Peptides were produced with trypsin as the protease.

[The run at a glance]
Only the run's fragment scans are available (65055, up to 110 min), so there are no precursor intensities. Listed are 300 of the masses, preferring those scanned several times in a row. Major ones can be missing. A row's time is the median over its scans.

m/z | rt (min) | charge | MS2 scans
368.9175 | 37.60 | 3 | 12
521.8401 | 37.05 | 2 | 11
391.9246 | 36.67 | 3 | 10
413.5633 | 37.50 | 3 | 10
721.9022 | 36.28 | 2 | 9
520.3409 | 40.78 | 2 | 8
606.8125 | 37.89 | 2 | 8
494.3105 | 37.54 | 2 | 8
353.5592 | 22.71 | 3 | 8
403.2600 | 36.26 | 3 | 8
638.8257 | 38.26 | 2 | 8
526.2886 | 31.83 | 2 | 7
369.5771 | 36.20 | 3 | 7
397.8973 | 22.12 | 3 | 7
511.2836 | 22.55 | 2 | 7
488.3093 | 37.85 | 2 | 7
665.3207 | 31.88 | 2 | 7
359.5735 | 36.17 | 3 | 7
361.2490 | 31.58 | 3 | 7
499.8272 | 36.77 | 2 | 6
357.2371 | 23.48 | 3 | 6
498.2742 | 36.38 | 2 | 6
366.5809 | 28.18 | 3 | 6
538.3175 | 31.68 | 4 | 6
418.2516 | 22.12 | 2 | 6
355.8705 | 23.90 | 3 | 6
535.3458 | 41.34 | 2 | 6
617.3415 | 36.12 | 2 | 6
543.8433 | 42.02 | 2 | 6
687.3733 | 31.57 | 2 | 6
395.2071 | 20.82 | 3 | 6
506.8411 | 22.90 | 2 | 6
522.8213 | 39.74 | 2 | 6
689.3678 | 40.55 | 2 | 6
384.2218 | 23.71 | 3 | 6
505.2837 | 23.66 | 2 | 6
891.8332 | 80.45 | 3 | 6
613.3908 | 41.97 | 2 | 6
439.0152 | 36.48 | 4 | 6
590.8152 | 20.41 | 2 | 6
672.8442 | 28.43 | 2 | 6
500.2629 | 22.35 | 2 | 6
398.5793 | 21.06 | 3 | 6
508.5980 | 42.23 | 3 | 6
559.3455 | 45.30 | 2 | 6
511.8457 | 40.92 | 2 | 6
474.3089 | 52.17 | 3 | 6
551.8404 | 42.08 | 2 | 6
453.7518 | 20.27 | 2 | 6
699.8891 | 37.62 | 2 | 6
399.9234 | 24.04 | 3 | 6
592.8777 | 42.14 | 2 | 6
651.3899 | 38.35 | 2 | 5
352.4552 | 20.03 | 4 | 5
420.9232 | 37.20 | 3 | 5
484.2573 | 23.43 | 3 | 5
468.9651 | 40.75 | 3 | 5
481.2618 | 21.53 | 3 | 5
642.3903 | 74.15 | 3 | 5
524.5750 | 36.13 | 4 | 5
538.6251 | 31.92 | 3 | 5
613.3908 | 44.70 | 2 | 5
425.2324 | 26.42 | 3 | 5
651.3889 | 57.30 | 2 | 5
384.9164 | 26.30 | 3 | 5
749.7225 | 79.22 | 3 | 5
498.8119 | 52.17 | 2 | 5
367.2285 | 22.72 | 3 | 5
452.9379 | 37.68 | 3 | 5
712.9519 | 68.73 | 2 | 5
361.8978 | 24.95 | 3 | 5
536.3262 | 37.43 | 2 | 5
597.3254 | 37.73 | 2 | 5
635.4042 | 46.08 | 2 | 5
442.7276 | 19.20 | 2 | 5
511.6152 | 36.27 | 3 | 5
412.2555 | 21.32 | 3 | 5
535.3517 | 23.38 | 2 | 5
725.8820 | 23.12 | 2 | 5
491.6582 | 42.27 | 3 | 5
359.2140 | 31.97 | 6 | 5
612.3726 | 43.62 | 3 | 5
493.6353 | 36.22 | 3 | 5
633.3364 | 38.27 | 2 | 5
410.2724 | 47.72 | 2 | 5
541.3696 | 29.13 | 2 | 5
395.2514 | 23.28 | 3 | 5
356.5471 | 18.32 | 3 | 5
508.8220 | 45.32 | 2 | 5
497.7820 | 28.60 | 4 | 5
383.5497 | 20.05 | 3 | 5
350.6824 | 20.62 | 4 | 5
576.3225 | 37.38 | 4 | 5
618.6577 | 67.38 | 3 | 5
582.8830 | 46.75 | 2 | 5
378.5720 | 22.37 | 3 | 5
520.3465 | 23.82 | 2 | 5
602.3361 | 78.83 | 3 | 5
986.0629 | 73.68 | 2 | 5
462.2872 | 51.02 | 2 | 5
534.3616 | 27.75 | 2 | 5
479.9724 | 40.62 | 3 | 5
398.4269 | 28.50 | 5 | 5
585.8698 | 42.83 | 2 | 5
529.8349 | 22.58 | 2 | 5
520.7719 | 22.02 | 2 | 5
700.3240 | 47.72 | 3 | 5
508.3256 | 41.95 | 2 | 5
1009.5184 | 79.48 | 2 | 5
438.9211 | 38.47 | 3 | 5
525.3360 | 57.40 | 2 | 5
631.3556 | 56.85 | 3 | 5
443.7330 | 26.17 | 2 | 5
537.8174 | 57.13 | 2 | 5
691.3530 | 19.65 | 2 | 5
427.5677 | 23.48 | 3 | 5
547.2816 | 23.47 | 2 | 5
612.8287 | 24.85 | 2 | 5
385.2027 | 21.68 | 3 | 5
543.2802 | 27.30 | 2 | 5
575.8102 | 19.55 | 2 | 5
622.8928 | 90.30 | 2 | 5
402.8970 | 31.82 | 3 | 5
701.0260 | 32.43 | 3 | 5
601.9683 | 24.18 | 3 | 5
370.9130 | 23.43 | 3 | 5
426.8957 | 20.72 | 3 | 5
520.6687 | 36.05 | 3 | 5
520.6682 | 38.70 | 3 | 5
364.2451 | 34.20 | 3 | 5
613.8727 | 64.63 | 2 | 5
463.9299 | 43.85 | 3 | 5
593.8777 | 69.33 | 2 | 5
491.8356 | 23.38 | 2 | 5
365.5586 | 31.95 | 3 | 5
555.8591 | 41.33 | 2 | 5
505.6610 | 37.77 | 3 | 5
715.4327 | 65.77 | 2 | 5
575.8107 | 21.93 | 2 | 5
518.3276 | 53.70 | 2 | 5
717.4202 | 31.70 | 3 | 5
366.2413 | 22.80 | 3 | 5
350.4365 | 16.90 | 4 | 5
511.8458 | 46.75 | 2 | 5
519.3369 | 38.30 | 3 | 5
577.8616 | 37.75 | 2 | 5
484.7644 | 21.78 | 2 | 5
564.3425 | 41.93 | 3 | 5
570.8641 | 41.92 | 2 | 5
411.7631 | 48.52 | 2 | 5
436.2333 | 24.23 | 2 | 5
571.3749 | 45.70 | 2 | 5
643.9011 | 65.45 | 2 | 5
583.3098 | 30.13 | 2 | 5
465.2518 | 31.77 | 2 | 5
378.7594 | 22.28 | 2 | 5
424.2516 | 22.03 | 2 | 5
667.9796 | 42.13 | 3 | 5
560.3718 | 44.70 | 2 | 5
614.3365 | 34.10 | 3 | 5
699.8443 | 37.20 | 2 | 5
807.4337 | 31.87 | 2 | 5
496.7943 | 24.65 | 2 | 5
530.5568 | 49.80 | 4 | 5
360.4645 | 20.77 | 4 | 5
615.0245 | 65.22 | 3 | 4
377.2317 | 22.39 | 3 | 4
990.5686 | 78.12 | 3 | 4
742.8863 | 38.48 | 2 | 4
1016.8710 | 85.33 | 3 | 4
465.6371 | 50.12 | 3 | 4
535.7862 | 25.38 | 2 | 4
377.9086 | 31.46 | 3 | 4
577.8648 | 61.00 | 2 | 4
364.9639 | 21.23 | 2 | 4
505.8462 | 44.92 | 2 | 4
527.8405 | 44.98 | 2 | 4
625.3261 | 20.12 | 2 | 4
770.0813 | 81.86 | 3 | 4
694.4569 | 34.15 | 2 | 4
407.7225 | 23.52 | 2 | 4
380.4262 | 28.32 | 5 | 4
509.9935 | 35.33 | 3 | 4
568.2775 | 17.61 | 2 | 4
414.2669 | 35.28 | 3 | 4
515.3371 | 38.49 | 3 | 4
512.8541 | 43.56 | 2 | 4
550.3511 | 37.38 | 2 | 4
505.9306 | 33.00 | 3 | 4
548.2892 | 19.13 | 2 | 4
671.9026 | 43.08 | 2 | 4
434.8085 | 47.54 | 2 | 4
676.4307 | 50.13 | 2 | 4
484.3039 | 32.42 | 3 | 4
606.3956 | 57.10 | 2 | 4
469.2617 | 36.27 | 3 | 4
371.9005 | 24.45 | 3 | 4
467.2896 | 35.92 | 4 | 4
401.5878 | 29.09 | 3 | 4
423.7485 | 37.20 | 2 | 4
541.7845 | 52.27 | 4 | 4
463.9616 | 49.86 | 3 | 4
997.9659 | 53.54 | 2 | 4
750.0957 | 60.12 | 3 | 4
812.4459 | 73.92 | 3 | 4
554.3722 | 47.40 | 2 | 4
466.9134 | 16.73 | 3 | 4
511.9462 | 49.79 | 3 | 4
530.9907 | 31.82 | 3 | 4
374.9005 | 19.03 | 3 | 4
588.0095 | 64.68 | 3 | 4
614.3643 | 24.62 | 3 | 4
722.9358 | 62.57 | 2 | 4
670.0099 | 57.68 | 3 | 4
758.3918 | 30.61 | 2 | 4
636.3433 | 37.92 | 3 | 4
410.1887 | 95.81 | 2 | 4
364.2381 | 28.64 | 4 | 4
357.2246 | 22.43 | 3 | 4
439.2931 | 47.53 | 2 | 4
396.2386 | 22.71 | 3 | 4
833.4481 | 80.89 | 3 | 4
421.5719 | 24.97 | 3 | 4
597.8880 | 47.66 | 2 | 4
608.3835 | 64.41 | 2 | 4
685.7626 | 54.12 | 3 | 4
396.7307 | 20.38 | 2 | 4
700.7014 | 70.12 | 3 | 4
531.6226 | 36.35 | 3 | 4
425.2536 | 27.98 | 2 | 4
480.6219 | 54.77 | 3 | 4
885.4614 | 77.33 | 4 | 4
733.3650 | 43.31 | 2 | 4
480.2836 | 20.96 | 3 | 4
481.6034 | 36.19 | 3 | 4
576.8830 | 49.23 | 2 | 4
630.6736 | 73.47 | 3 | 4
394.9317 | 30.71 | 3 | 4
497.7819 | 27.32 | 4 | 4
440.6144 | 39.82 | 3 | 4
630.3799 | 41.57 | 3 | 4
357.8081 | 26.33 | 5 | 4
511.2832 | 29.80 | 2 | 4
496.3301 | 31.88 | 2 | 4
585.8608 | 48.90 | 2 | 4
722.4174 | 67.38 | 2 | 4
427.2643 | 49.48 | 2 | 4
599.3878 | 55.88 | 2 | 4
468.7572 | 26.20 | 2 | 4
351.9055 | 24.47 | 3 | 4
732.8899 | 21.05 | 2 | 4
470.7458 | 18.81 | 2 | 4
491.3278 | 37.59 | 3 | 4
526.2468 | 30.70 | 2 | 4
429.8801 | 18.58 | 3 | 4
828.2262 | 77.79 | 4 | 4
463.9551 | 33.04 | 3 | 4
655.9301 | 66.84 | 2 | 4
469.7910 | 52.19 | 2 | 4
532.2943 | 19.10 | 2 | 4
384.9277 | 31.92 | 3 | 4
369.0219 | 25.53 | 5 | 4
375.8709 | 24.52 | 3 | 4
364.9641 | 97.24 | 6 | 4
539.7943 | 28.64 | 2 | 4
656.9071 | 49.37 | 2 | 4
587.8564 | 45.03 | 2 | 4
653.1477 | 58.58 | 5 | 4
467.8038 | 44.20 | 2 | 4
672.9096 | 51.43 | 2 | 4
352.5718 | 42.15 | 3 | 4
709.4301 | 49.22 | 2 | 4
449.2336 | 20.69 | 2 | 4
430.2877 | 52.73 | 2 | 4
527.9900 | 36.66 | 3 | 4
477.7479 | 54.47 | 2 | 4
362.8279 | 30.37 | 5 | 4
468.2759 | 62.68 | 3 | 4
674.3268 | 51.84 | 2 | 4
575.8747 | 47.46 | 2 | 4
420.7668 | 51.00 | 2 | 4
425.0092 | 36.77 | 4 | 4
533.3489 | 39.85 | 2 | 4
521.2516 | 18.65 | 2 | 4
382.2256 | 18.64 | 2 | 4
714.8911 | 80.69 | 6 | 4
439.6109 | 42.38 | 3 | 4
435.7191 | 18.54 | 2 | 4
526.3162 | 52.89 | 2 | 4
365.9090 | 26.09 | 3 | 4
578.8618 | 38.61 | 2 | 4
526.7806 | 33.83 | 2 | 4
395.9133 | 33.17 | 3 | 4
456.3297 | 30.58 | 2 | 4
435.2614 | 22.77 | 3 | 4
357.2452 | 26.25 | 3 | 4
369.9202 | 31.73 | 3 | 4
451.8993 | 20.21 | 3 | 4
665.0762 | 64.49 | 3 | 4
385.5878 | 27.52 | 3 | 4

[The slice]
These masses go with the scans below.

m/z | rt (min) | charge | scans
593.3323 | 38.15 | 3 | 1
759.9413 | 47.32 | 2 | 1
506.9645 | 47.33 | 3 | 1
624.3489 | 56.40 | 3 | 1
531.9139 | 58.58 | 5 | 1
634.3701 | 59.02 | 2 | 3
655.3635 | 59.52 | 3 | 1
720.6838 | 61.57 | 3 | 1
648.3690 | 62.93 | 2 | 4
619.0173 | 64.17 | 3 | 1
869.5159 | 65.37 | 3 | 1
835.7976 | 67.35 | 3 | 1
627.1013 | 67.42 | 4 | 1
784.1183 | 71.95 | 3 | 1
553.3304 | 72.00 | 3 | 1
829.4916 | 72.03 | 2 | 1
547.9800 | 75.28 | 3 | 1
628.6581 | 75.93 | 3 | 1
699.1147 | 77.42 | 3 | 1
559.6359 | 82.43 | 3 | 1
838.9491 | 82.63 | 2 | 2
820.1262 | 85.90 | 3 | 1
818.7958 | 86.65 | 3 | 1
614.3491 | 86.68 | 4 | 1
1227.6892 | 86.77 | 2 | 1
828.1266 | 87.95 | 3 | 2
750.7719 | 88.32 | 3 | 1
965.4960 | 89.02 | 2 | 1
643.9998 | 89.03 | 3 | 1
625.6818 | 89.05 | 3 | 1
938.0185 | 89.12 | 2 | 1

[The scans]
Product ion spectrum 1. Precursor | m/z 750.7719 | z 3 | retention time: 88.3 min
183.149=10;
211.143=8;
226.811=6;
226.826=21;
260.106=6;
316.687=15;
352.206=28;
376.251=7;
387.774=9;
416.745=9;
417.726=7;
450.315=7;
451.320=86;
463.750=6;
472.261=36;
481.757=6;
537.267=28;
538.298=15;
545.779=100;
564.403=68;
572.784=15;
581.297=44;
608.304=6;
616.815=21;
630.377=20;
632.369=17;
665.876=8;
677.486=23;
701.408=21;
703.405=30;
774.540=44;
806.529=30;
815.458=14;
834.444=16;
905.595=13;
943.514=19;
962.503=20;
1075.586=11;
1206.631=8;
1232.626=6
Fragment ions: 451.320 y1 | 564.403 y2 | 677.486 y3 | 806.529 y4 | 905.595 y5 | 630.377 b3 | 701.408 b4 | 815.458 b5 | 943.514 b6 | 1232.626 b9
Likeliest peptide: (tmtpro)-PLDANQM(ox)AALVELLK(tmtpro)
Match probability: 99%

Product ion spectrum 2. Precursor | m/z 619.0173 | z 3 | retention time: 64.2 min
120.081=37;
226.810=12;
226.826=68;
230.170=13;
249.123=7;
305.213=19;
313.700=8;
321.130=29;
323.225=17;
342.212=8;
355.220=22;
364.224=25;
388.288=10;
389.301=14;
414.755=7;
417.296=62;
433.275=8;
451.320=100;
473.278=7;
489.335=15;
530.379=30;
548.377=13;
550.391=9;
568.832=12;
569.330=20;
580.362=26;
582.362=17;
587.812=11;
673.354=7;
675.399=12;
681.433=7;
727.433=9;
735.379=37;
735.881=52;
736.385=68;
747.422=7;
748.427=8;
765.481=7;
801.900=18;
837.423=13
Fragment ions: 451.320 y1 | 582.362 y2 | 681.433 y3 | 489.335 b2 | 313.700 b3(2+) | 364.224 b4(2+) | 473.278 b6(2+) | 587.812 b8(2+) | 355.220 b4-H2O(2+) | 120.081 immonium F | 305.213 whole tag
Likeliest peptide: (tmtpro)-IAHTFANDVMK(tmtpro)
Match probability: 99%

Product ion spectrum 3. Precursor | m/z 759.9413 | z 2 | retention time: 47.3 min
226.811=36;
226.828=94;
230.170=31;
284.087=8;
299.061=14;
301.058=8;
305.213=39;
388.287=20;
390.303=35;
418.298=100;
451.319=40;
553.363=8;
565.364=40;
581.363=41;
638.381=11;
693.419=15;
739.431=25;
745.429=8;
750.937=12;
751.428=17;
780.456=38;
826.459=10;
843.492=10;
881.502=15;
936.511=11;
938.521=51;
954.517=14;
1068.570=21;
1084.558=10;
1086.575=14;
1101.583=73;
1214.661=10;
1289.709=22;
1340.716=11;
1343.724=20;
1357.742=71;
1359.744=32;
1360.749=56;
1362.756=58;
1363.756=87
Fragment ions: 451.319 y1 | 565.364 y2 | 693.419 y3 | 780.456 y4 | 881.502 y5 | 938.521 y6 | 1101.583 y7 | 418.298 b1 | 581.363 b2 | 638.381 b3 | 739.431 b4 | 826.459 b5 | 954.517 b6 | 1068.570 b7 | 1084.558 y7-NH3 | 936.511 b6-H2O | 390.303 a1 | 553.363 a2 | 750.937 p-H2O(2+) | 751.428 p-NH3(2+) | 305.213 whole tag
Likeliest peptide: (tmtpro)-IYGTSQNK(tmtpro)
Match probability: 99%

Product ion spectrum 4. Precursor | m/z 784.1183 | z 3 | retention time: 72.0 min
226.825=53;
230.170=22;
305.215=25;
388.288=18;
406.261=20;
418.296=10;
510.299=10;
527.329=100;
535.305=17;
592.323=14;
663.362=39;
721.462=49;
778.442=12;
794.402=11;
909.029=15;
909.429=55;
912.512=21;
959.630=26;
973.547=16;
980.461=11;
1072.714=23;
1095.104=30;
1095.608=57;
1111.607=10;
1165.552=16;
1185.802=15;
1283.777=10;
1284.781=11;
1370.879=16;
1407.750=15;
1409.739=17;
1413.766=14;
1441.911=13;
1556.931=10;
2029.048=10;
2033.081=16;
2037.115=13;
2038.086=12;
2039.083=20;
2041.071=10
Fragment ions: 527.329 y5 | 959.630 y6 | 1072.714 y7 | 1185.802 y8 | 1370.879 y10 | 1441.911 y11 | 721.462 y11(2+) | 1556.931 y12 | 406.261 b1 | 535.305 b2 | 592.323 b3 | 663.362 b4 | 794.402 b5 | 909.429 b6 | 980.461 b7 | 1165.552 b9 | 912.512 b12(2+) | 510.299 y5-NH3 | 778.442 p-NH3(3+) | 305.215 whole tag
Likeliest peptide: (tmtpro)-TEGAMDAGQLLK(tmtpro)PALAR
Match probability: 99%

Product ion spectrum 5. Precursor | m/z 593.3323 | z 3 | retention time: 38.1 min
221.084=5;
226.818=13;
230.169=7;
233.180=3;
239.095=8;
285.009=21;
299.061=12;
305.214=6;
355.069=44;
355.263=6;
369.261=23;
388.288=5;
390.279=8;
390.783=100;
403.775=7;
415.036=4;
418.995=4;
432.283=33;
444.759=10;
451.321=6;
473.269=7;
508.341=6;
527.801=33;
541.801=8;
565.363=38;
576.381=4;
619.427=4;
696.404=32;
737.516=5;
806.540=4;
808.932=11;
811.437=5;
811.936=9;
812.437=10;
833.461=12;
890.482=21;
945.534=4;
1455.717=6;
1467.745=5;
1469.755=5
Fragment ions: 451.321 y1 | 508.341 y2 | 565.363 y3 | 696.404 y4 | 833.461 y5 | 890.482 y6 | 737.516 b1 | 369.261 b1(2+) | 444.759 b2(2+) | 945.534 b3 | 473.269 b3(2+) | 541.801 b4(2+) | 305.214 whole tag
Likeliest peptide: (tmtpro)-K(tmtpro)C(triox)GHMGGK(tmtpro)
Match probability: 90%

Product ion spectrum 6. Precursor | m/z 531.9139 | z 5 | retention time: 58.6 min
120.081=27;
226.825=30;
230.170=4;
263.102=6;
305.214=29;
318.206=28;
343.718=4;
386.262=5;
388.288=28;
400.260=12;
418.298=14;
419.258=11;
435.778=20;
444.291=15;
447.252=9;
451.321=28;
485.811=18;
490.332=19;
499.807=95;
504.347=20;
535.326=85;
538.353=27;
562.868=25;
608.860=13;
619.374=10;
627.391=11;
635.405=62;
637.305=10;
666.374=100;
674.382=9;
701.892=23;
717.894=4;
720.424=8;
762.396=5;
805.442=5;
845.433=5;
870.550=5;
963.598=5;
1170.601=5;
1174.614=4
Fragment ions: 451.321 y1 | 538.353 y2 | 635.405 y3 | 318.206 y3(2+) | 562.868 y5(2+) | 627.391 y6(2+) | 720.424 y8(2+) | 343.718 b4(2+) | 400.260 b5(2+) | 870.550 b6 | 435.778 b6(2+) | 499.807 b7(2+) | 535.326 b8(2+) | 608.860 b9(2+) | 666.374 b10(2+) | 701.892 b11(2+) | 674.382 b14(3+) | 263.102 int(FD) | 490.332 int(GK(tmtpro)) | 619.374 int(EGK(tmtpro)) | 120.081 immonium F | 305.214 whole tag
Likeliest peptide: (tmtpro)-RGPAIAQAFDAEGK(tmtpro)PSK(tmtpro)
Match probability: 99%

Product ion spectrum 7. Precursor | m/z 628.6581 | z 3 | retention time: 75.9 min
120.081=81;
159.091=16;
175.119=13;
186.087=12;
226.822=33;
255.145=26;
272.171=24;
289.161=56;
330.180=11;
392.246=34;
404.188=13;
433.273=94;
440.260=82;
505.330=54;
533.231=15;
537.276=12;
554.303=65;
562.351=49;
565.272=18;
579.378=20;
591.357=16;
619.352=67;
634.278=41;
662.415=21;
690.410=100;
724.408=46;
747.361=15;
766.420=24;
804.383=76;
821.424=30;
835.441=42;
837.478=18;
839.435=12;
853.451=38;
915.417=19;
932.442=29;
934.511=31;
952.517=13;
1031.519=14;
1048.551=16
Fragment ions: 175.119 y1 | 289.161 y2 | 404.188 y3 | 533.231 y4 | 634.278 y5 | 747.361 y6 | 804.383 y7 | 932.442 y8 | 1031.519 y9 | 433.273 b1 | 619.352 b2 | 766.420 b3 | 853.451 b4 | 952.517 b5 | 915.417 y8-NH3 | 835.441 b4-H2O | 934.511 b5-H2O | 591.357 a2 | 186.087 int(QG) | 120.081 immonium F | 159.091 immonium W
Likeliest peptide: (tmtpro)-QWFSVQGITEDNR
Match probability: 99%

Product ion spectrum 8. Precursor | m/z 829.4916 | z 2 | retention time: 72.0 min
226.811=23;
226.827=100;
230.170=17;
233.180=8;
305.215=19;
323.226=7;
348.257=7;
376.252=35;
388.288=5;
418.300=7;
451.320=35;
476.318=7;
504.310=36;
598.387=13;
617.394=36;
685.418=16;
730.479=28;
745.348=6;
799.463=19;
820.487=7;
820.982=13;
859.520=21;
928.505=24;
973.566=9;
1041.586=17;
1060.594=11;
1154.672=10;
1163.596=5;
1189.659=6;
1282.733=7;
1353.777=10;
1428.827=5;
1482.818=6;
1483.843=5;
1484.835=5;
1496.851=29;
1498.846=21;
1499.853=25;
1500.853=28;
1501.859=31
Fragment ions: 451.320 y1 | 598.387 y2 | 685.418 y3 | 799.463 y4 | 928.505 y5 | 1041.586 y6 | 1154.672 y7 | 1282.733 y8 | 376.252 b1 | 504.310 b2 | 617.394 b3 | 730.479 b4 | 859.520 b5 | 973.566 b6 | 1060.594 b7 | 1189.659 b8-H2O | 348.257 a1 | 476.318 a2 | 820.487 p-H2O(2+) | 820.982 p-NH3(2+) | 305.215 whole tag
Likeliest peptide: (tmtpro)-AQLLENSFK(tmtpro)
Match probability: 99%

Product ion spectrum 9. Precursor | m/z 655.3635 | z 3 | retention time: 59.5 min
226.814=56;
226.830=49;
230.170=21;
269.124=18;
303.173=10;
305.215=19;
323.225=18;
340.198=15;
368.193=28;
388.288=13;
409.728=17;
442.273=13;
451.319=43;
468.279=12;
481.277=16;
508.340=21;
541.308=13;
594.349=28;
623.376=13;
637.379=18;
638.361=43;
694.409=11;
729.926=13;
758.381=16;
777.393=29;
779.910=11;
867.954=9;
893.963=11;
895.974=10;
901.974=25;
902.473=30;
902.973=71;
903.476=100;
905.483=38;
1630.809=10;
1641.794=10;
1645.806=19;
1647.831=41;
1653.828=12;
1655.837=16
Fragment ions: 777.393 y7 | 779.910 y11(2+) | 594.349 b5(2+) | 694.409 b7(2+) | 729.926 b8(2+) | 305.215 whole tag
Likeliest peptide: (tmtpro)-TFSK(tmtpro)DVTAMAER
Match probability: 90%

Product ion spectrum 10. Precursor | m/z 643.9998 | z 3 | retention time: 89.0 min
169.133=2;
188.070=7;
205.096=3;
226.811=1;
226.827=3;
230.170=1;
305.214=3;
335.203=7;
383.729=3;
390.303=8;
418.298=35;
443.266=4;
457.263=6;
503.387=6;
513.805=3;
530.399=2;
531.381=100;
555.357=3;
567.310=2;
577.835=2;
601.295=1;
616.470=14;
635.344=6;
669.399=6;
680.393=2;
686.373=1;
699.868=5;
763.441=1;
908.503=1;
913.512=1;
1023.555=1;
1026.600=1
Fragment ions: 205.096 y1 | 418.298 b1 | 555.357 b2 | 669.399 b3 | 335.203 b3(2+) | 383.729 b4(2+) | 913.512 b5 | 457.263 b5(2+) | 1026.600 b6 | 513.805 b6(2+) | 577.835 b7(2+) | 635.344 b8(2+) | 699.868 b9(2+) | 390.303 a1 | 601.295 int(PFLQD) | 305.214 whole tag
Likeliest peptide: (tmtpro)-LHNPFLQDEMPVW
Match probability: 99%

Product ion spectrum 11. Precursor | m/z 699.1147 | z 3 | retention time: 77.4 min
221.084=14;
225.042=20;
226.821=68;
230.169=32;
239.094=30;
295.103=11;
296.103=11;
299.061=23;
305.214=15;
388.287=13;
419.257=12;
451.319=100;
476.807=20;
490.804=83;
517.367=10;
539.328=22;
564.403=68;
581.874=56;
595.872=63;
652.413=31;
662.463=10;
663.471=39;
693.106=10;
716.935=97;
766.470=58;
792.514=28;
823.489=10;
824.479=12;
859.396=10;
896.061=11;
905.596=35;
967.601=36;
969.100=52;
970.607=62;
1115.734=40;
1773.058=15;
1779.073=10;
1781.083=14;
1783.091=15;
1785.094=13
Fragment ions: 451.319 y1 | 564.403 y2 | 663.471 y3 | 792.514 y4 | 905.596 y5 | 1115.734 y7 | 419.257 b1 | 490.804 b3(2+) | 539.328 b4(2+) | 595.872 b5(2+) | 652.413 b6(2+) | 716.935 b7(2+) | 766.470 b8(2+) | 693.106 p-H2O(3+) | 305.214 whole tag
Likeliest peptide: (tmtpro)-NK(tmtpro)EPILEVLK(tmtpro)
Match probability: 99%

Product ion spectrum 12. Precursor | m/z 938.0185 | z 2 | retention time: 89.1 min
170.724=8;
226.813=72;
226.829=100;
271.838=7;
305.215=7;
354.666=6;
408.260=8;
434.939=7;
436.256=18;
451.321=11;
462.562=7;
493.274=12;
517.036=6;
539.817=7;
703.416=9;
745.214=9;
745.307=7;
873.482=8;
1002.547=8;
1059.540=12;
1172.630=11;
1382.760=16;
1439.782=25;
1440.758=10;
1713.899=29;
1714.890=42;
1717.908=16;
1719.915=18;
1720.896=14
Fragment ions: 873.482 y7 | 1059.540 y9 | 1172.630 y10 | 1382.760 y12 | 1439.782 y13 | 436.256 b1 | 493.274 b2 | 703.416 b4 | 1002.547 b7 | 408.260 a1 | 305.215 whole tag
Likeliest peptide: (tmtpro)-MGPILGELQELSQR
Match probability: 90%

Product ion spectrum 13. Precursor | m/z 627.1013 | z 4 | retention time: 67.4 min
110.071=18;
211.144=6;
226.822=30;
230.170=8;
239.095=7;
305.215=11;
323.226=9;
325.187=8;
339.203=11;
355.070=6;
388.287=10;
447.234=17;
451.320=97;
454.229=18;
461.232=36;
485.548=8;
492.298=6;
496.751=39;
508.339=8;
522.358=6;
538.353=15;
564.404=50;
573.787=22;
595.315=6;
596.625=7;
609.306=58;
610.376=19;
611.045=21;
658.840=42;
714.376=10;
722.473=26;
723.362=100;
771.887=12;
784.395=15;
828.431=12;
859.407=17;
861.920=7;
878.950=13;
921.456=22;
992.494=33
Fragment ions: 451.320 y1 | 564.404 y2 | 722.473 y4 | 784.395 b4 | 921.456 b5 | 461.232 b5(2+) | 992.494 b6 | 496.751 b6(2+) | 573.787 b8(2+) | 609.306 b9(2+) | 658.840 b10(2+) | 723.362 b11(2+) | 771.887 b12(2+) | 828.431 b13(2+) | 211.144 int(PL) | 325.187 int(PGAV) | 339.203 int(PLQ) | 454.229 int(PGAVE) | 110.071 immonium H | 305.215 whole tag
Likeliest peptide: (tmtpro)-TFC(cam)AHAPGAVEPLQSAIK(tmtpro)
Match probability: 99%

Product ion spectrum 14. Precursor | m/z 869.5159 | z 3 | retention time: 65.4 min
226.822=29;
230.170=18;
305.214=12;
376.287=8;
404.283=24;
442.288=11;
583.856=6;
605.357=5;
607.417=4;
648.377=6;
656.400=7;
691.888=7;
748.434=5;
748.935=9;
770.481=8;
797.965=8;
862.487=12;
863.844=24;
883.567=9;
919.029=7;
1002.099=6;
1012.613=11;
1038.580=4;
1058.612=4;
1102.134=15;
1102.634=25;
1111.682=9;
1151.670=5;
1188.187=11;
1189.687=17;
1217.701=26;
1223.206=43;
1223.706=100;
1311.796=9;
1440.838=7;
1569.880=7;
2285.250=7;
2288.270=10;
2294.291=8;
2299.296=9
Fragment ions: 607.417 y2 | 770.481 y3 | 883.567 y4 | 442.288 y4(2+) | 1012.613 y5 | 1111.682 y6 | 1311.796 y8 | 656.400 y8(2+) | 1440.838 y9 | 1569.880 y10 | 1058.612 y12(2+) | 1102.134 y13(2+) | 404.283 b1 | 605.357 b3 | 583.856 b5(2+) | 648.377 b6(2+) | 691.888 b7(2+) | 748.434 b8(2+) | 797.965 b9(2+) | 862.487 b10(2+) | 919.029 b11(2+) | 376.287 a1 | 863.844 p-NH3(3+) | 305.214 whole tag | 1102.634 y13(2+) iso1
Likeliest peptide: (tmtpro)-VSNK(tmtpro)EESLVEIYK(tmtpro)R
Match probability: 99%

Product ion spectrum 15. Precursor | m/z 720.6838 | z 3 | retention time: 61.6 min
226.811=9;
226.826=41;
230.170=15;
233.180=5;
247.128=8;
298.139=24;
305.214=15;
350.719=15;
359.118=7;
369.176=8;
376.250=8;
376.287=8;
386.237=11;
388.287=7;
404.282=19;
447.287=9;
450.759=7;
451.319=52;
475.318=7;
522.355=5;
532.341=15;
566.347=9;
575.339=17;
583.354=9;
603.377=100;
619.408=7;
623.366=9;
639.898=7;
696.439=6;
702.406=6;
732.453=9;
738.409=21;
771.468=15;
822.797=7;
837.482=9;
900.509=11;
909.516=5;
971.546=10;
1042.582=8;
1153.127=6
Fragment ions: 247.128 y2 | 404.282 b1 | 475.318 b2 | 532.341 b3 | 603.377 b4 | 771.468 b6 | 900.509 b7 | 971.546 b8 | 1042.582 b9 | 376.287 a1 | 298.139 int(PAQ(deam)) | 359.118 int(DNE) | 369.176 int(APAQ(deam)) | 305.214 whole tag
Likeliest peptide: (tmtpro)-VAGAPAQ(deam)AAGNNDLDNELD
Match probability: 99%

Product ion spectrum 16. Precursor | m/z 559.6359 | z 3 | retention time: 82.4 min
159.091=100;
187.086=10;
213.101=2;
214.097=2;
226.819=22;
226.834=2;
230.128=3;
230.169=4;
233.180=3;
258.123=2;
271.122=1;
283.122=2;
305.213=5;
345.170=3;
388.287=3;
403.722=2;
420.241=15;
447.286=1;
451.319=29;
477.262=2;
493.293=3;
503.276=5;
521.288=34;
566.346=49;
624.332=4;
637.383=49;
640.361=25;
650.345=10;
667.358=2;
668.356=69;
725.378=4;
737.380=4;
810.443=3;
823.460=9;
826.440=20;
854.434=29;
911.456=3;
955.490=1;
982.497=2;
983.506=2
Fragment ions: 451.319 y1 | 566.346 y2 | 637.383 y3 | 823.460 y4 | 420.241 b1 | 521.288 b2 | 668.356 b3 | 854.434 b4 | 403.722 y4-NH3(2+) | 503.276 b2-H2O | 650.345 b3-H2O | 493.293 a2 | 640.361 a3 | 826.440 a4 | 230.128 int(WA-CO) | 258.123 int(WA) | 159.091 immonium W | 305.213 whole tag
Likeliest peptide: (tmtpro)-DTFWWADK(tmtpro)
Match probability: 99%

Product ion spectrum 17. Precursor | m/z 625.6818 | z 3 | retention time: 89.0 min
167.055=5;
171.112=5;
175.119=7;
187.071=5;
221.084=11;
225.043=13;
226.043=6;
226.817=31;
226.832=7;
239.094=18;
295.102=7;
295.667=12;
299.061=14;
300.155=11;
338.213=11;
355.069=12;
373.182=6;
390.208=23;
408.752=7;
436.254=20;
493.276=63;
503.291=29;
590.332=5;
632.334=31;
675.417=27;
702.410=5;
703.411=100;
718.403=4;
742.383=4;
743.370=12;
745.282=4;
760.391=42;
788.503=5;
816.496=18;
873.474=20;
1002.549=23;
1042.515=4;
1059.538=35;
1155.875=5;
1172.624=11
The same neutral mass as scan 12, in a different charge state and at about the same time. Recurring here: scan 12's b1, b2, b4, y7, y9 and y10.
Fragment ions: 175.119 y1 | 390.208 y3 | 503.291 y4 | 632.334 y5 | 760.391 y6 | 873.474 y7 | 1059.538 y9 | 1172.624 y10 | 436.254 b1 | 493.276 b2 | 590.332 b3 | 703.411 b4 | 816.496 b5 | 373.182 y3-NH3 | 742.383 y6-H2O | 743.370 y6-NH3 | 1042.515 y9-NH3 | 675.417 a4 | 788.503 a5 | 171.112 int(LG) | 187.071 int(GE) | 300.155 int(LGE)
Likeliest peptide: (tmtpro)-MGPILGELQELSQR
Match probability: 99%

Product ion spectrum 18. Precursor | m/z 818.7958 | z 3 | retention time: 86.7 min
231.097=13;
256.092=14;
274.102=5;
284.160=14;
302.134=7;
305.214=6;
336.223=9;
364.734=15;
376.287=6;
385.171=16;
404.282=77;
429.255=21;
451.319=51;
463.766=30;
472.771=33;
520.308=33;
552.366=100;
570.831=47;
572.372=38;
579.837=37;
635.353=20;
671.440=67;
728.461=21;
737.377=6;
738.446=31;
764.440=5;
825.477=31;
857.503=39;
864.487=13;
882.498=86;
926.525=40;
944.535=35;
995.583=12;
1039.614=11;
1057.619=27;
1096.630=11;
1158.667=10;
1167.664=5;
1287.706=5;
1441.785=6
Fragment ions: 451.319 y1 | 552.366 y2 | 738.446 y3 | 825.477 y4 | 882.498 y5 | 995.583 y6 | 1096.630 y7 | 1167.664 y8 | 404.282 b1 | 572.372 b3 | 671.440 b4 | 728.461 b5 | 857.503 b6 | 944.535 b7 | 1057.619 b8 | 1158.667 b9 | 1287.706 b10 | 864.487 y5-H2O | 926.525 b7-H2O | 1039.614 b8-H2O | 1441.785 b12-H2O | 376.287 a1 | 231.097 int(TE) | 256.092 int(GES-H2O) | 274.102 int(GES) | 302.134 int(TEA) | 305.214 whole tag
Likeliest peptide: (tmtpro)-VPAVGESITEATIGSWTK(tmtpro)
Match probability: 99%

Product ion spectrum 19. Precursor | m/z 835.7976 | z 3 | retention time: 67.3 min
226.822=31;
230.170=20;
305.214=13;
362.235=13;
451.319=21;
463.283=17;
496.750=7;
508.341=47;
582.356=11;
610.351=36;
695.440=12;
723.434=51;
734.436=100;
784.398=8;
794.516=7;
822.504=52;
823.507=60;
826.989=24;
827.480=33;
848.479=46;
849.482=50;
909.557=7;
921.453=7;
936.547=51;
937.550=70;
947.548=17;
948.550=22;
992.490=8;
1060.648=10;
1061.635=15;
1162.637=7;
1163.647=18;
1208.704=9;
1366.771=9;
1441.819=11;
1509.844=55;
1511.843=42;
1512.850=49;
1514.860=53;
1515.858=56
The same neutral mass as scan 13, in a different charge state and at about the same time. The peaks in common include that scan's b4, b5, b6, b6(2+) and y1.
Fragment ions: 451.319 y1 | 784.398 b4 | 921.453 b5 | 992.490 b6 | 496.750 b6(2+) | 305.214 whole tag
Likeliest peptide: (tmtpro)-TFC(cam)AHAPGAVEPLQSAIK(tmtpro)
Match probability: 90%
Looks chimeric with: (tmtpro)-GTFLVNPEGK(tmtpro) [z=2] - 463.283 b2 | 508.341 y2 | 610.351 b3 | 723.434 b4 | 734.436 y4 | 822.504 b5 | 848.479 y5 | 936.547 b6 | 947.548 y6 | 1162.637 b8

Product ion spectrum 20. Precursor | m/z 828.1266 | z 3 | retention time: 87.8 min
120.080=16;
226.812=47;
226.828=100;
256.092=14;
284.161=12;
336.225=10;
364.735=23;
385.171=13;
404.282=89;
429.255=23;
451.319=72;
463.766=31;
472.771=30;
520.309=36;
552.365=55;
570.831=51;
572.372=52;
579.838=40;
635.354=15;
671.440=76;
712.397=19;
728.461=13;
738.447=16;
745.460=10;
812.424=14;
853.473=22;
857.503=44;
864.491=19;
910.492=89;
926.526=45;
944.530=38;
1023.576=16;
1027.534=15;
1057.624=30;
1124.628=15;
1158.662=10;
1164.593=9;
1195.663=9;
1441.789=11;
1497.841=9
Against scan 18, this peptide measures about 27.99 Da heavier. Recurring here: scan 18's b5, b6, b7, b8, b9, y1, y2 and y3. Shifted by that mass: that scan's y4 to 853.473, y5 to 910.492, y6 to 1023.576, y7 to 1124.628, y8 to 1195.663.
Fragment ions: 451.319 y1 | 552.365 y2 | 738.447 y3 | 853.473 y4 | 910.492 y5 | 1023.576 y6 | 1124.628 y7 | 1195.663 y8 | 404.282 b1 | 572.372 b3 | 671.440 b4 | 728.461 b5 | 857.503 b6 | 944.530 b7 | 1057.624 b8 | 1158.662 b9 | 926.526 b7-H2O | 1441.789 b12-H2O
Likeliest peptide: (tmtpro)-VPAVGESITEATIGS(fo)WTK(tmtpro)
Match probability: 90%

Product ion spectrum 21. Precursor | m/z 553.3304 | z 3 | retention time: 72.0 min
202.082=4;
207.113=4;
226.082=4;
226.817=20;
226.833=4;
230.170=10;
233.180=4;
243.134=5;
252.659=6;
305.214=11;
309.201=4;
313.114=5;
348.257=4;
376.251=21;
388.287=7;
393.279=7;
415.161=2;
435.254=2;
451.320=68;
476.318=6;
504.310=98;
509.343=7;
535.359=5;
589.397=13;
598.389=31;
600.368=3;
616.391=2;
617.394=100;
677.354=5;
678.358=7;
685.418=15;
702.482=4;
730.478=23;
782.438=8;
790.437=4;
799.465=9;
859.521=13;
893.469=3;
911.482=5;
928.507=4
The same neutral mass as scan 8, in a different charge state and at about the same time. The peaks in common include scan 8's b3, b4, b5, y1, y2, y3, y4 and y5.
Fragment ions: 451.320 y1 | 598.389 y2 | 685.418 y3 | 799.465 y4 | 928.507 y5 | 376.251 b1 | 504.310 b2 | 617.394 b3 | 730.478 b4 | 859.521 b5 | 782.438 y4-NH3 | 911.482 y5-NH3 | 600.368 b3-NH3 | 348.257 a1 | 476.318 a2 | 589.397 a3 | 702.482 a4 | 202.082 int(NS) | 243.134 int(LE) | 305.214 whole tag
Likeliest peptide: (tmtpro)-AQLLENSFK(tmtpro)
Match probability: 99%

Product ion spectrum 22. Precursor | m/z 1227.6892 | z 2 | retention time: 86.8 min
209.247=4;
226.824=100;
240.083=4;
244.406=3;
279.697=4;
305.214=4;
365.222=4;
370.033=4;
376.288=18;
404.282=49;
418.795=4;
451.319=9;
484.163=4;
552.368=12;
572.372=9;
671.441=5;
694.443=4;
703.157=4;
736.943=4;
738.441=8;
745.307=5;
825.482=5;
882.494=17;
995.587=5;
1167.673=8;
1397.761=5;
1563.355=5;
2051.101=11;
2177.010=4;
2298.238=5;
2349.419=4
The same neutral mass as scan 18, in a different charge state and at about the same time. Recurring here: that scan's b4, y1, y2, y3, y4, y5, y6 and y8.
Fragment ions: 451.319 y1 | 552.368 y2 | 738.441 y3 | 825.482 y4 | 882.494 y5 | 995.587 y6 | 1167.673 y8 | 1397.761 y10 | 2051.101 y17 | 404.282 b1 | 572.372 b3 | 671.441 b4 | 376.288 a1 | 305.214 whole tag
Likeliest peptide: (tmtpro)-VPAVGESITEATIGSWTK(tmtpro)
Match probability: 99%

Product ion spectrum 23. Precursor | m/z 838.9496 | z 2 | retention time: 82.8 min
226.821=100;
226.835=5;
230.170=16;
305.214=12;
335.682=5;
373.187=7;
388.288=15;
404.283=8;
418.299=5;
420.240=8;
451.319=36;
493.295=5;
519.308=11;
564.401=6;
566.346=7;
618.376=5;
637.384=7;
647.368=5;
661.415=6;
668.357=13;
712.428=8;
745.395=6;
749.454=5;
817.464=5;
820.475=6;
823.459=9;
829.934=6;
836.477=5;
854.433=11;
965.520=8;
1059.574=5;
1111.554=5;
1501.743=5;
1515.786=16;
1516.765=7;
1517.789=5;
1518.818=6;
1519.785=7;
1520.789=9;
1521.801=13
Same neutral mass as scan 16, in a different charge state and at about the same time. The peaks in common include that scan's b1, b3, b4, y1, y2, y3 and y4.
Fragment ions: 451.319 y1 | 566.346 y2 | 637.384 y3 | 823.459 y4 | 420.240 b1 | 668.357 b3 | 854.433 b4 | 1111.554 b6 | 493.295 a2 | 829.934 p-H2O(2+) | 305.214 whole tag
Likeliest peptide: (tmtpro)-DTFWWADK(tmtpro)
Match probability: 99%
Looks chimeric with: (tmtpro)-VDVFAEFNK(tmtpro) [z=2] - 519.308 b2 | 618.376 b3 | 712.428 y3 | 836.477 b5 | 965.520 b6 | 1059.574 y6

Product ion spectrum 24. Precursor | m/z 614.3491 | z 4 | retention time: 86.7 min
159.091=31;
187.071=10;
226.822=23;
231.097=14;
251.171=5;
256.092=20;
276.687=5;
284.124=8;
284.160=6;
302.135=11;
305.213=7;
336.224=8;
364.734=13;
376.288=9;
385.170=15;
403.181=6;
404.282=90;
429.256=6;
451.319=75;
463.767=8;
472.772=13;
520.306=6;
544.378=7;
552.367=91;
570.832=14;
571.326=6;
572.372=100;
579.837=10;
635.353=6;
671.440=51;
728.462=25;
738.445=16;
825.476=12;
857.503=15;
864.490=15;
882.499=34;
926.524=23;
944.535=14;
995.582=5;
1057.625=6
Same neutral mass as scan 18, at another charge and at about the same time. The peaks in common include that scan's b7, b8, y1, y2, y3, y4, y5 and y6.
Fragment ions: 451.319 y1 | 552.367 y2 | 276.687 y2(2+) | 738.445 y3 | 825.476 y4 | 882.499 y5 | 995.582 y6 | 404.282 b1 | 572.372 b3 | 671.440 b4 | 728.462 b5 | 857.503 b6 | 944.535 b7 | 1057.625 b8 | 864.490 y5-H2O | 926.524 b7-H2O | 376.288 a1 | 544.378 a3 | 187.071 int(GE) | 231.097 int(TE) | 284.124 int(TEA-H2O) | 302.135 int(TEA) | 403.181 int(TEAT) | 159.091 immonium W | 305.213 whole tag
Likeliest peptide: (tmtpro)-VPAVGESITEATIGSWTK(tmtpro)
Match probability: 99%

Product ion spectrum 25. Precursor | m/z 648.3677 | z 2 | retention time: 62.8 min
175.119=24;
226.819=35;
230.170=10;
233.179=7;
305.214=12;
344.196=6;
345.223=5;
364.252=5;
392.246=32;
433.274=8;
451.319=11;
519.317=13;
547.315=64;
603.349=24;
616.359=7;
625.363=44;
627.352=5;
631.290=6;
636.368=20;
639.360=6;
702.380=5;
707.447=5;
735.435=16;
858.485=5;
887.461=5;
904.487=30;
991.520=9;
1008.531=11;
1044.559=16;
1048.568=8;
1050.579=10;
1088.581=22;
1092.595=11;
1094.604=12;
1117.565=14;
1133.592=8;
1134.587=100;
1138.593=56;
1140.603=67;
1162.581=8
Fragment ions: 175.119 y1 | 345.223 y3 | 904.487 y8 | 392.246 b1 | 636.368 b3 | 735.435 b4 | 1008.531 b7 | 887.461 y8-NH3 | 364.252 a1 | 639.360 p-H2O(2+) | 344.196 int(PFV) | 305.214 whole tag
Likeliest peptide: (tmtpro)-SPFVTS(fo)GIR
Match probability: 55%
Not ruled out: (tmtpro)-SPFVT(fo)SGIR [35%]

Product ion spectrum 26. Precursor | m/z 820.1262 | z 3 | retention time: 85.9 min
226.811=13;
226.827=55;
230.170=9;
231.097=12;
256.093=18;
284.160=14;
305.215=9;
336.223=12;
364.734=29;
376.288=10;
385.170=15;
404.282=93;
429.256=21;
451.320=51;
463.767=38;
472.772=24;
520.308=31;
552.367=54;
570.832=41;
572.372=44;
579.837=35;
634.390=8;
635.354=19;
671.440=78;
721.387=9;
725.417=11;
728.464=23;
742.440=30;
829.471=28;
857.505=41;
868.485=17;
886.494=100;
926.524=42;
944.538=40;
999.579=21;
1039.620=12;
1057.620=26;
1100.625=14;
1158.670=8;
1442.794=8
Compared with scan 24, this peptide measures about 3.99 Da heavier. Shared peaks include that scan's b3, b4, b5, b6, b7, b8, y1 and y2. Shifted by that mass: that scan's y3 to 742.440, y4 to 829.471, y5 to 886.494, y6 to 999.579.
Fragment ions: 451.320 y1 | 552.367 y2 | 742.440 y3 | 829.471 y4 | 886.494 y5 | 999.579 y6 | 1100.625 y7 | 404.282 b1 | 572.372 b3 | 671.440 b4 | 728.464 b5 | 857.505 b6 | 944.538 b7 | 1057.620 b8 | 1158.670 b9 | 725.417 y3-NH3 | 868.485 y5-H2O | 926.524 b7-H2O | 376.288 a1 | 231.097 int(TE) | 305.215 whole tag
Likeliest peptide: (tmtpro)-VPAVGESITEATIGSW(kyn)TK(tmtpro)
Match probability: 90%

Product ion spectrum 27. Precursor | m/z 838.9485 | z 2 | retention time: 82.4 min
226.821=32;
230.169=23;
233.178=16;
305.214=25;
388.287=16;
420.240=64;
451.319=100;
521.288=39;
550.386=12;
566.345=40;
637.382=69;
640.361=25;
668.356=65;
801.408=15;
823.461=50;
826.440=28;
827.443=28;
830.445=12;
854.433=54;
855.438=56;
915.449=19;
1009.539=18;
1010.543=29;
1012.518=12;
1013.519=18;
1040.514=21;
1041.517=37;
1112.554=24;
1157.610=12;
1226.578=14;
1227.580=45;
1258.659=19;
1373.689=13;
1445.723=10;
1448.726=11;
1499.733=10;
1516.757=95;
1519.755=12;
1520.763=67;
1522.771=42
Same precursor as scan 23 and at about the same time. The peaks in common include that scan's b1, b3, b4, y1, y2, y3 and y4.
Fragment ions: 451.319 y1 | 566.345 y2 | 637.382 y3 | 823.461 y4 | 1009.539 y5 | 420.240 b1 | 521.288 b2 | 668.356 b3 | 854.433 b4 | 1040.514 b5 | 1226.578 b7 | 640.361 a3 | 826.440 a4 | 1012.518 a5 | 305.214 whole tag | 827.443 a4 iso1 | 855.438 b4 iso1
Likeliest peptide: (tmtpro)-DTFWWADK(tmtpro)
Match probability: 99%

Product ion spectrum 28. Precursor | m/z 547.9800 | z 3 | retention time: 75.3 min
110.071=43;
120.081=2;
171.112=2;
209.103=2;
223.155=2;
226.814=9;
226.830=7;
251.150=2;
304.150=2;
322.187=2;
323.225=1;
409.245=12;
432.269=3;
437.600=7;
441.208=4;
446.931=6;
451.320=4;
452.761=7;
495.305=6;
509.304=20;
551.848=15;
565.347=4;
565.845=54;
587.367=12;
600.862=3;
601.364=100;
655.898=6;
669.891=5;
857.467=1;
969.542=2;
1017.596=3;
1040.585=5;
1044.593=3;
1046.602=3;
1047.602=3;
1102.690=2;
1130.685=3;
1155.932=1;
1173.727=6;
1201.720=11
Fragment ions: 304.150 y3 | 441.208 y4 | 409.245 b4(2+) | 452.761 b5(2+) | 1017.596 b6 | 509.304 b6(2+) | 1130.685 b7 | 565.845 b7(2+) | 1201.720 b8 | 601.364 b8(2+) | 669.891 b9(2+) | 1102.690 a7 | 1173.727 a8 | 171.112 int(LG) | 209.103 int(AH) | 223.155 int(HL-CO) | 251.150 int(HL) | 322.187 int(LAH) | 110.071 immonium H
Likeliest peptide: (tmtpro)-QRLDSLLAHLGD
Match probability: 99%

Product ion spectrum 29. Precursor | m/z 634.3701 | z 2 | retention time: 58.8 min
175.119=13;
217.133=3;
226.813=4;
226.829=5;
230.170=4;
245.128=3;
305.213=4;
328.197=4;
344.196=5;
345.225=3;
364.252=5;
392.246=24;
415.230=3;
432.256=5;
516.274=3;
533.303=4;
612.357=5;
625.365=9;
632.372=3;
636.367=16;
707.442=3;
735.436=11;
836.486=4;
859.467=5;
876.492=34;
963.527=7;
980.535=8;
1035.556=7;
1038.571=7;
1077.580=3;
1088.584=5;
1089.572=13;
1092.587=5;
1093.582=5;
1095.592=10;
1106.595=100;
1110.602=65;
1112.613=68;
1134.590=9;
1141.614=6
Fragment ions: 175.119 y1 | 345.225 y3 | 432.256 y4 | 533.303 y5 | 632.372 y6 | 876.492 y8 | 392.246 b1 | 636.367 b3 | 735.436 b4 | 836.486 b5 | 980.535 b7 | 328.197 y3-NH3 | 415.230 y4-NH3 | 516.274 y5-NH3 | 859.467 y8-NH3 | 364.252 a1 | 707.442 a4 | 625.365 p-H2O(2+) | 344.196 int(PFV) | 305.213 whole tag
Likeliest peptide: (tmtpro)-SPFVTSGIR
Match probability: 99%

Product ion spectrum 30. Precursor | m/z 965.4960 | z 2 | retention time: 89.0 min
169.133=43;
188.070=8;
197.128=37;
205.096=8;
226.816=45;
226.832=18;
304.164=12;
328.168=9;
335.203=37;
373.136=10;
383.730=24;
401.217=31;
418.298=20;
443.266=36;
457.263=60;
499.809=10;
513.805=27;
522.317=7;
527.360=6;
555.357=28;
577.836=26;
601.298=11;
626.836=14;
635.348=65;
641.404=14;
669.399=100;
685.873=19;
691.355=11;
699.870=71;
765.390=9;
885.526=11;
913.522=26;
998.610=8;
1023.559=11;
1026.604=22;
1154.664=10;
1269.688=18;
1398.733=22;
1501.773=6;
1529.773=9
The same neutral mass as scan 10, in a different charge state and at about the same time. The peaks in common include that scan's b3, b5, b6, b6(2+), b7(2+), b8(2+), b9(2+) and y1.
Fragment ions: 205.096 y1 | 304.164 y2 | 401.217 y3 | 418.298 b1 | 555.357 b2 | 669.399 b3 | 913.522 b5 | 1026.604 b6 | 513.805 b6(2+) | 1154.664 b7 | 577.836 b7(2+) | 1269.688 b8 | 635.348 b8(2+) | 1398.733 b9 | 699.870 b9(2+) | 1529.773 b10 | 765.390 b10(2+) | 626.836 b8-NH3(2+) | 691.355 b9-NH3(2+) | 527.360 a2 | 641.404 a3 | 885.526 a5 | 998.610 a6 | 1501.773 a10 | 169.133 int(PV-CO) | 197.128 int(PV) | 328.168 int(MPV) | 373.136 int(QDE) | 601.298 int(PFLQD)
Likeliest peptide: (tmtpro)-LHNPFLQDEMPVW
Match probability: 99%

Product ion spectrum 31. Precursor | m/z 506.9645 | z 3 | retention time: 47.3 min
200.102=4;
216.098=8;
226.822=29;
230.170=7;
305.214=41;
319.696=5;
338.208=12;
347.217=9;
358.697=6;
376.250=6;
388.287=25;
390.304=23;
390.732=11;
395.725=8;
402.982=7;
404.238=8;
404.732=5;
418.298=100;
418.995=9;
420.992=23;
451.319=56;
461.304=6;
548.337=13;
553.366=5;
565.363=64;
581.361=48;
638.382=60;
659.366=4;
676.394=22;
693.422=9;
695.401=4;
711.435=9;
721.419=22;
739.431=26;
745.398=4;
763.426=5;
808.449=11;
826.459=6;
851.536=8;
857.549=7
Same neutral mass as scan 3, in a different charge state and at about the same time. The peaks in common include that scan's b1, b2, b3, b4, b5, y1, y2 and y3.
Fragment ions: 451.319 y1 | 565.363 y2 | 693.422 y3 | 347.217 y3(2+) | 390.732 y4(2+) | 418.298 b1 | 581.361 b2 | 638.382 b3 | 739.431 b4 | 826.459 b5 | 548.337 y2-NH3 | 676.394 y3-NH3 | 763.426 y4-NH3 | 721.419 b4-H2O | 808.449 b5-H2O | 390.304 a1 | 553.366 a2 | 711.435 a4 | 216.098 int(SQ) | 305.214 whole tag
Likeliest peptide: (tmtpro)-IYGTSQNK(tmtpro)
Match probability: 99%

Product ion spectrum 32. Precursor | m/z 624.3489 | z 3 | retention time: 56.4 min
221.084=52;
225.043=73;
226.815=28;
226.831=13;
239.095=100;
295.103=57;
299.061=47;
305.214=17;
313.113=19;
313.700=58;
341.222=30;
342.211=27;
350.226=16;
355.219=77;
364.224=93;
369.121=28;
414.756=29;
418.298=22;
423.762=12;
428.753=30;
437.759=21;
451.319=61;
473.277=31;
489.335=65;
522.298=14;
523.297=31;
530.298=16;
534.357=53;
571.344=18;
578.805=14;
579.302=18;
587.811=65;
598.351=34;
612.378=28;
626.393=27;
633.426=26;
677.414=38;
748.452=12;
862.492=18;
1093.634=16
Compared with scan 2, this peptide measures about 15.99 Da heavier. Recurring here: scan 2's b2, b3(2+), b4(2+), b6(2+), b8(2+) and y1. Moved by the same mass: that scan's y2 to 598.351.
Fragment ions: 451.319 y1 | 598.351 y2 | 418.298 b1 | 489.335 b2 | 626.393 b3 | 313.700 b3(2+) | 364.224 b4(2+) | 437.759 b5(2+) | 473.277 b6(2+) | 530.298 b7(2+) | 587.811 b8(2+) | 534.357 y2-CH4SO | 633.426 y3-CH4SO | 748.452 y4-CH4SO | 862.492 y5-CH4SO | 355.219 b4-H2O(2+) | 428.753 b5-H2O(2+) | 578.805 b8-H2O(2+) | 579.302 b8-NH3(2+) | 305.214 whole tag
Likeliest peptide: (tmtpro)-IAHTFANDVM(ox)K(tmtpro)
Match probability: 99%

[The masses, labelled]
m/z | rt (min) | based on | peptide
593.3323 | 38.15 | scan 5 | (tmtpro)-K(tmtpro)C(triox)GHMGGK(tmtpro)
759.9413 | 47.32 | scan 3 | (tmtpro)-IYGTSQNK(tmtpro)
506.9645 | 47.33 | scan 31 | (tmtpro)-IYGTSQNK(tmtpro)
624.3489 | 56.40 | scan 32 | (tmtpro)-IAHTFANDVM(ox)K(tmtpro)
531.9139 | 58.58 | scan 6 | (tmtpro)-RGPAIAQAFDAEGK(tmtpro)PSK(tmtpro)
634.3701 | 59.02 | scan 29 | (tmtpro)-SPFVTSGIR
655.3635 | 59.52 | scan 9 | (tmtpro)-TFSK(tmtpro)DVTAMAER
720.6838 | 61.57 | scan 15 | (tmtpro)-VAGAPAQ(deam)AAGNNDLDNELD
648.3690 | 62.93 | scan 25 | (tmtpro)-SPFVTS(fo)GIR (site uncertain)
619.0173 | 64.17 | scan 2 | (tmtpro)-IAHTFANDVMK(tmtpro)
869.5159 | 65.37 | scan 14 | (tmtpro)-VSNK(tmtpro)EESLVEIYK(tmtpro)R
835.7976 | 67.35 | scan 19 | (tmtpro)-TFC(cam)AHAPGAVEPLQSAIK(tmtpro)
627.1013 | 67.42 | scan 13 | (tmtpro)-TFC(cam)AHAPGAVEPLQSAIK(tmtpro)
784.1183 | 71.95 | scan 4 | (tmtpro)-TEGAMDAGQLLK(tmtpro)PALAR
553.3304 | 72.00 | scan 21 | (tmtpro)-AQLLENSFK(tmtpro)
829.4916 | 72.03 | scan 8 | (tmtpro)-AQLLENSFK(tmtpro)
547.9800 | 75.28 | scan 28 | (tmtpro)-QRLDSLLAHLGD
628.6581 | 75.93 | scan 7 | (tmtpro)-QWFSVQGITEDNR
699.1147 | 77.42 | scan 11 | (tmtpro)-NK(tmtpro)EPILEVLK(tmtpro)
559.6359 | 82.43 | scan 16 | (tmtpro)-DTFWWADK(tmtpro)
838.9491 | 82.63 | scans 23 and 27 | (tmtpro)-DTFWWADK(tmtpro)
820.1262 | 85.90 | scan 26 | (tmtpro)-VPAVGESITEATIGSW(kyn)TK(tmtpro)
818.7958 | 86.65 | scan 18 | (tmtpro)-VPAVGESITEATIGSWTK(tmtpro)
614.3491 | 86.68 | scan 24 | (tmtpro)-VPAVGESITEATIGSWTK(tmtpro)
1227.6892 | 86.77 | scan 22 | (tmtpro)-VPAVGESITEATIGSWTK(tmtpro)
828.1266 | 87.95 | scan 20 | (tmtpro)-VPAVGESITEATIGS(fo)WTK(tmtpro)
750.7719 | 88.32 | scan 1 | (tmtpro)-PLDANQM(ox)AALVELLK(tmtpro)
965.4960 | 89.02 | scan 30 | (tmtpro)-LHNPFLQDEMPVW
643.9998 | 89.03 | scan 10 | (tmtpro)-LHNPFLQDEMPVW
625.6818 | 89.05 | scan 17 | (tmtpro)-MGPILGELQELSQR
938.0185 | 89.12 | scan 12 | (tmtpro)-MGPILGELQELSQR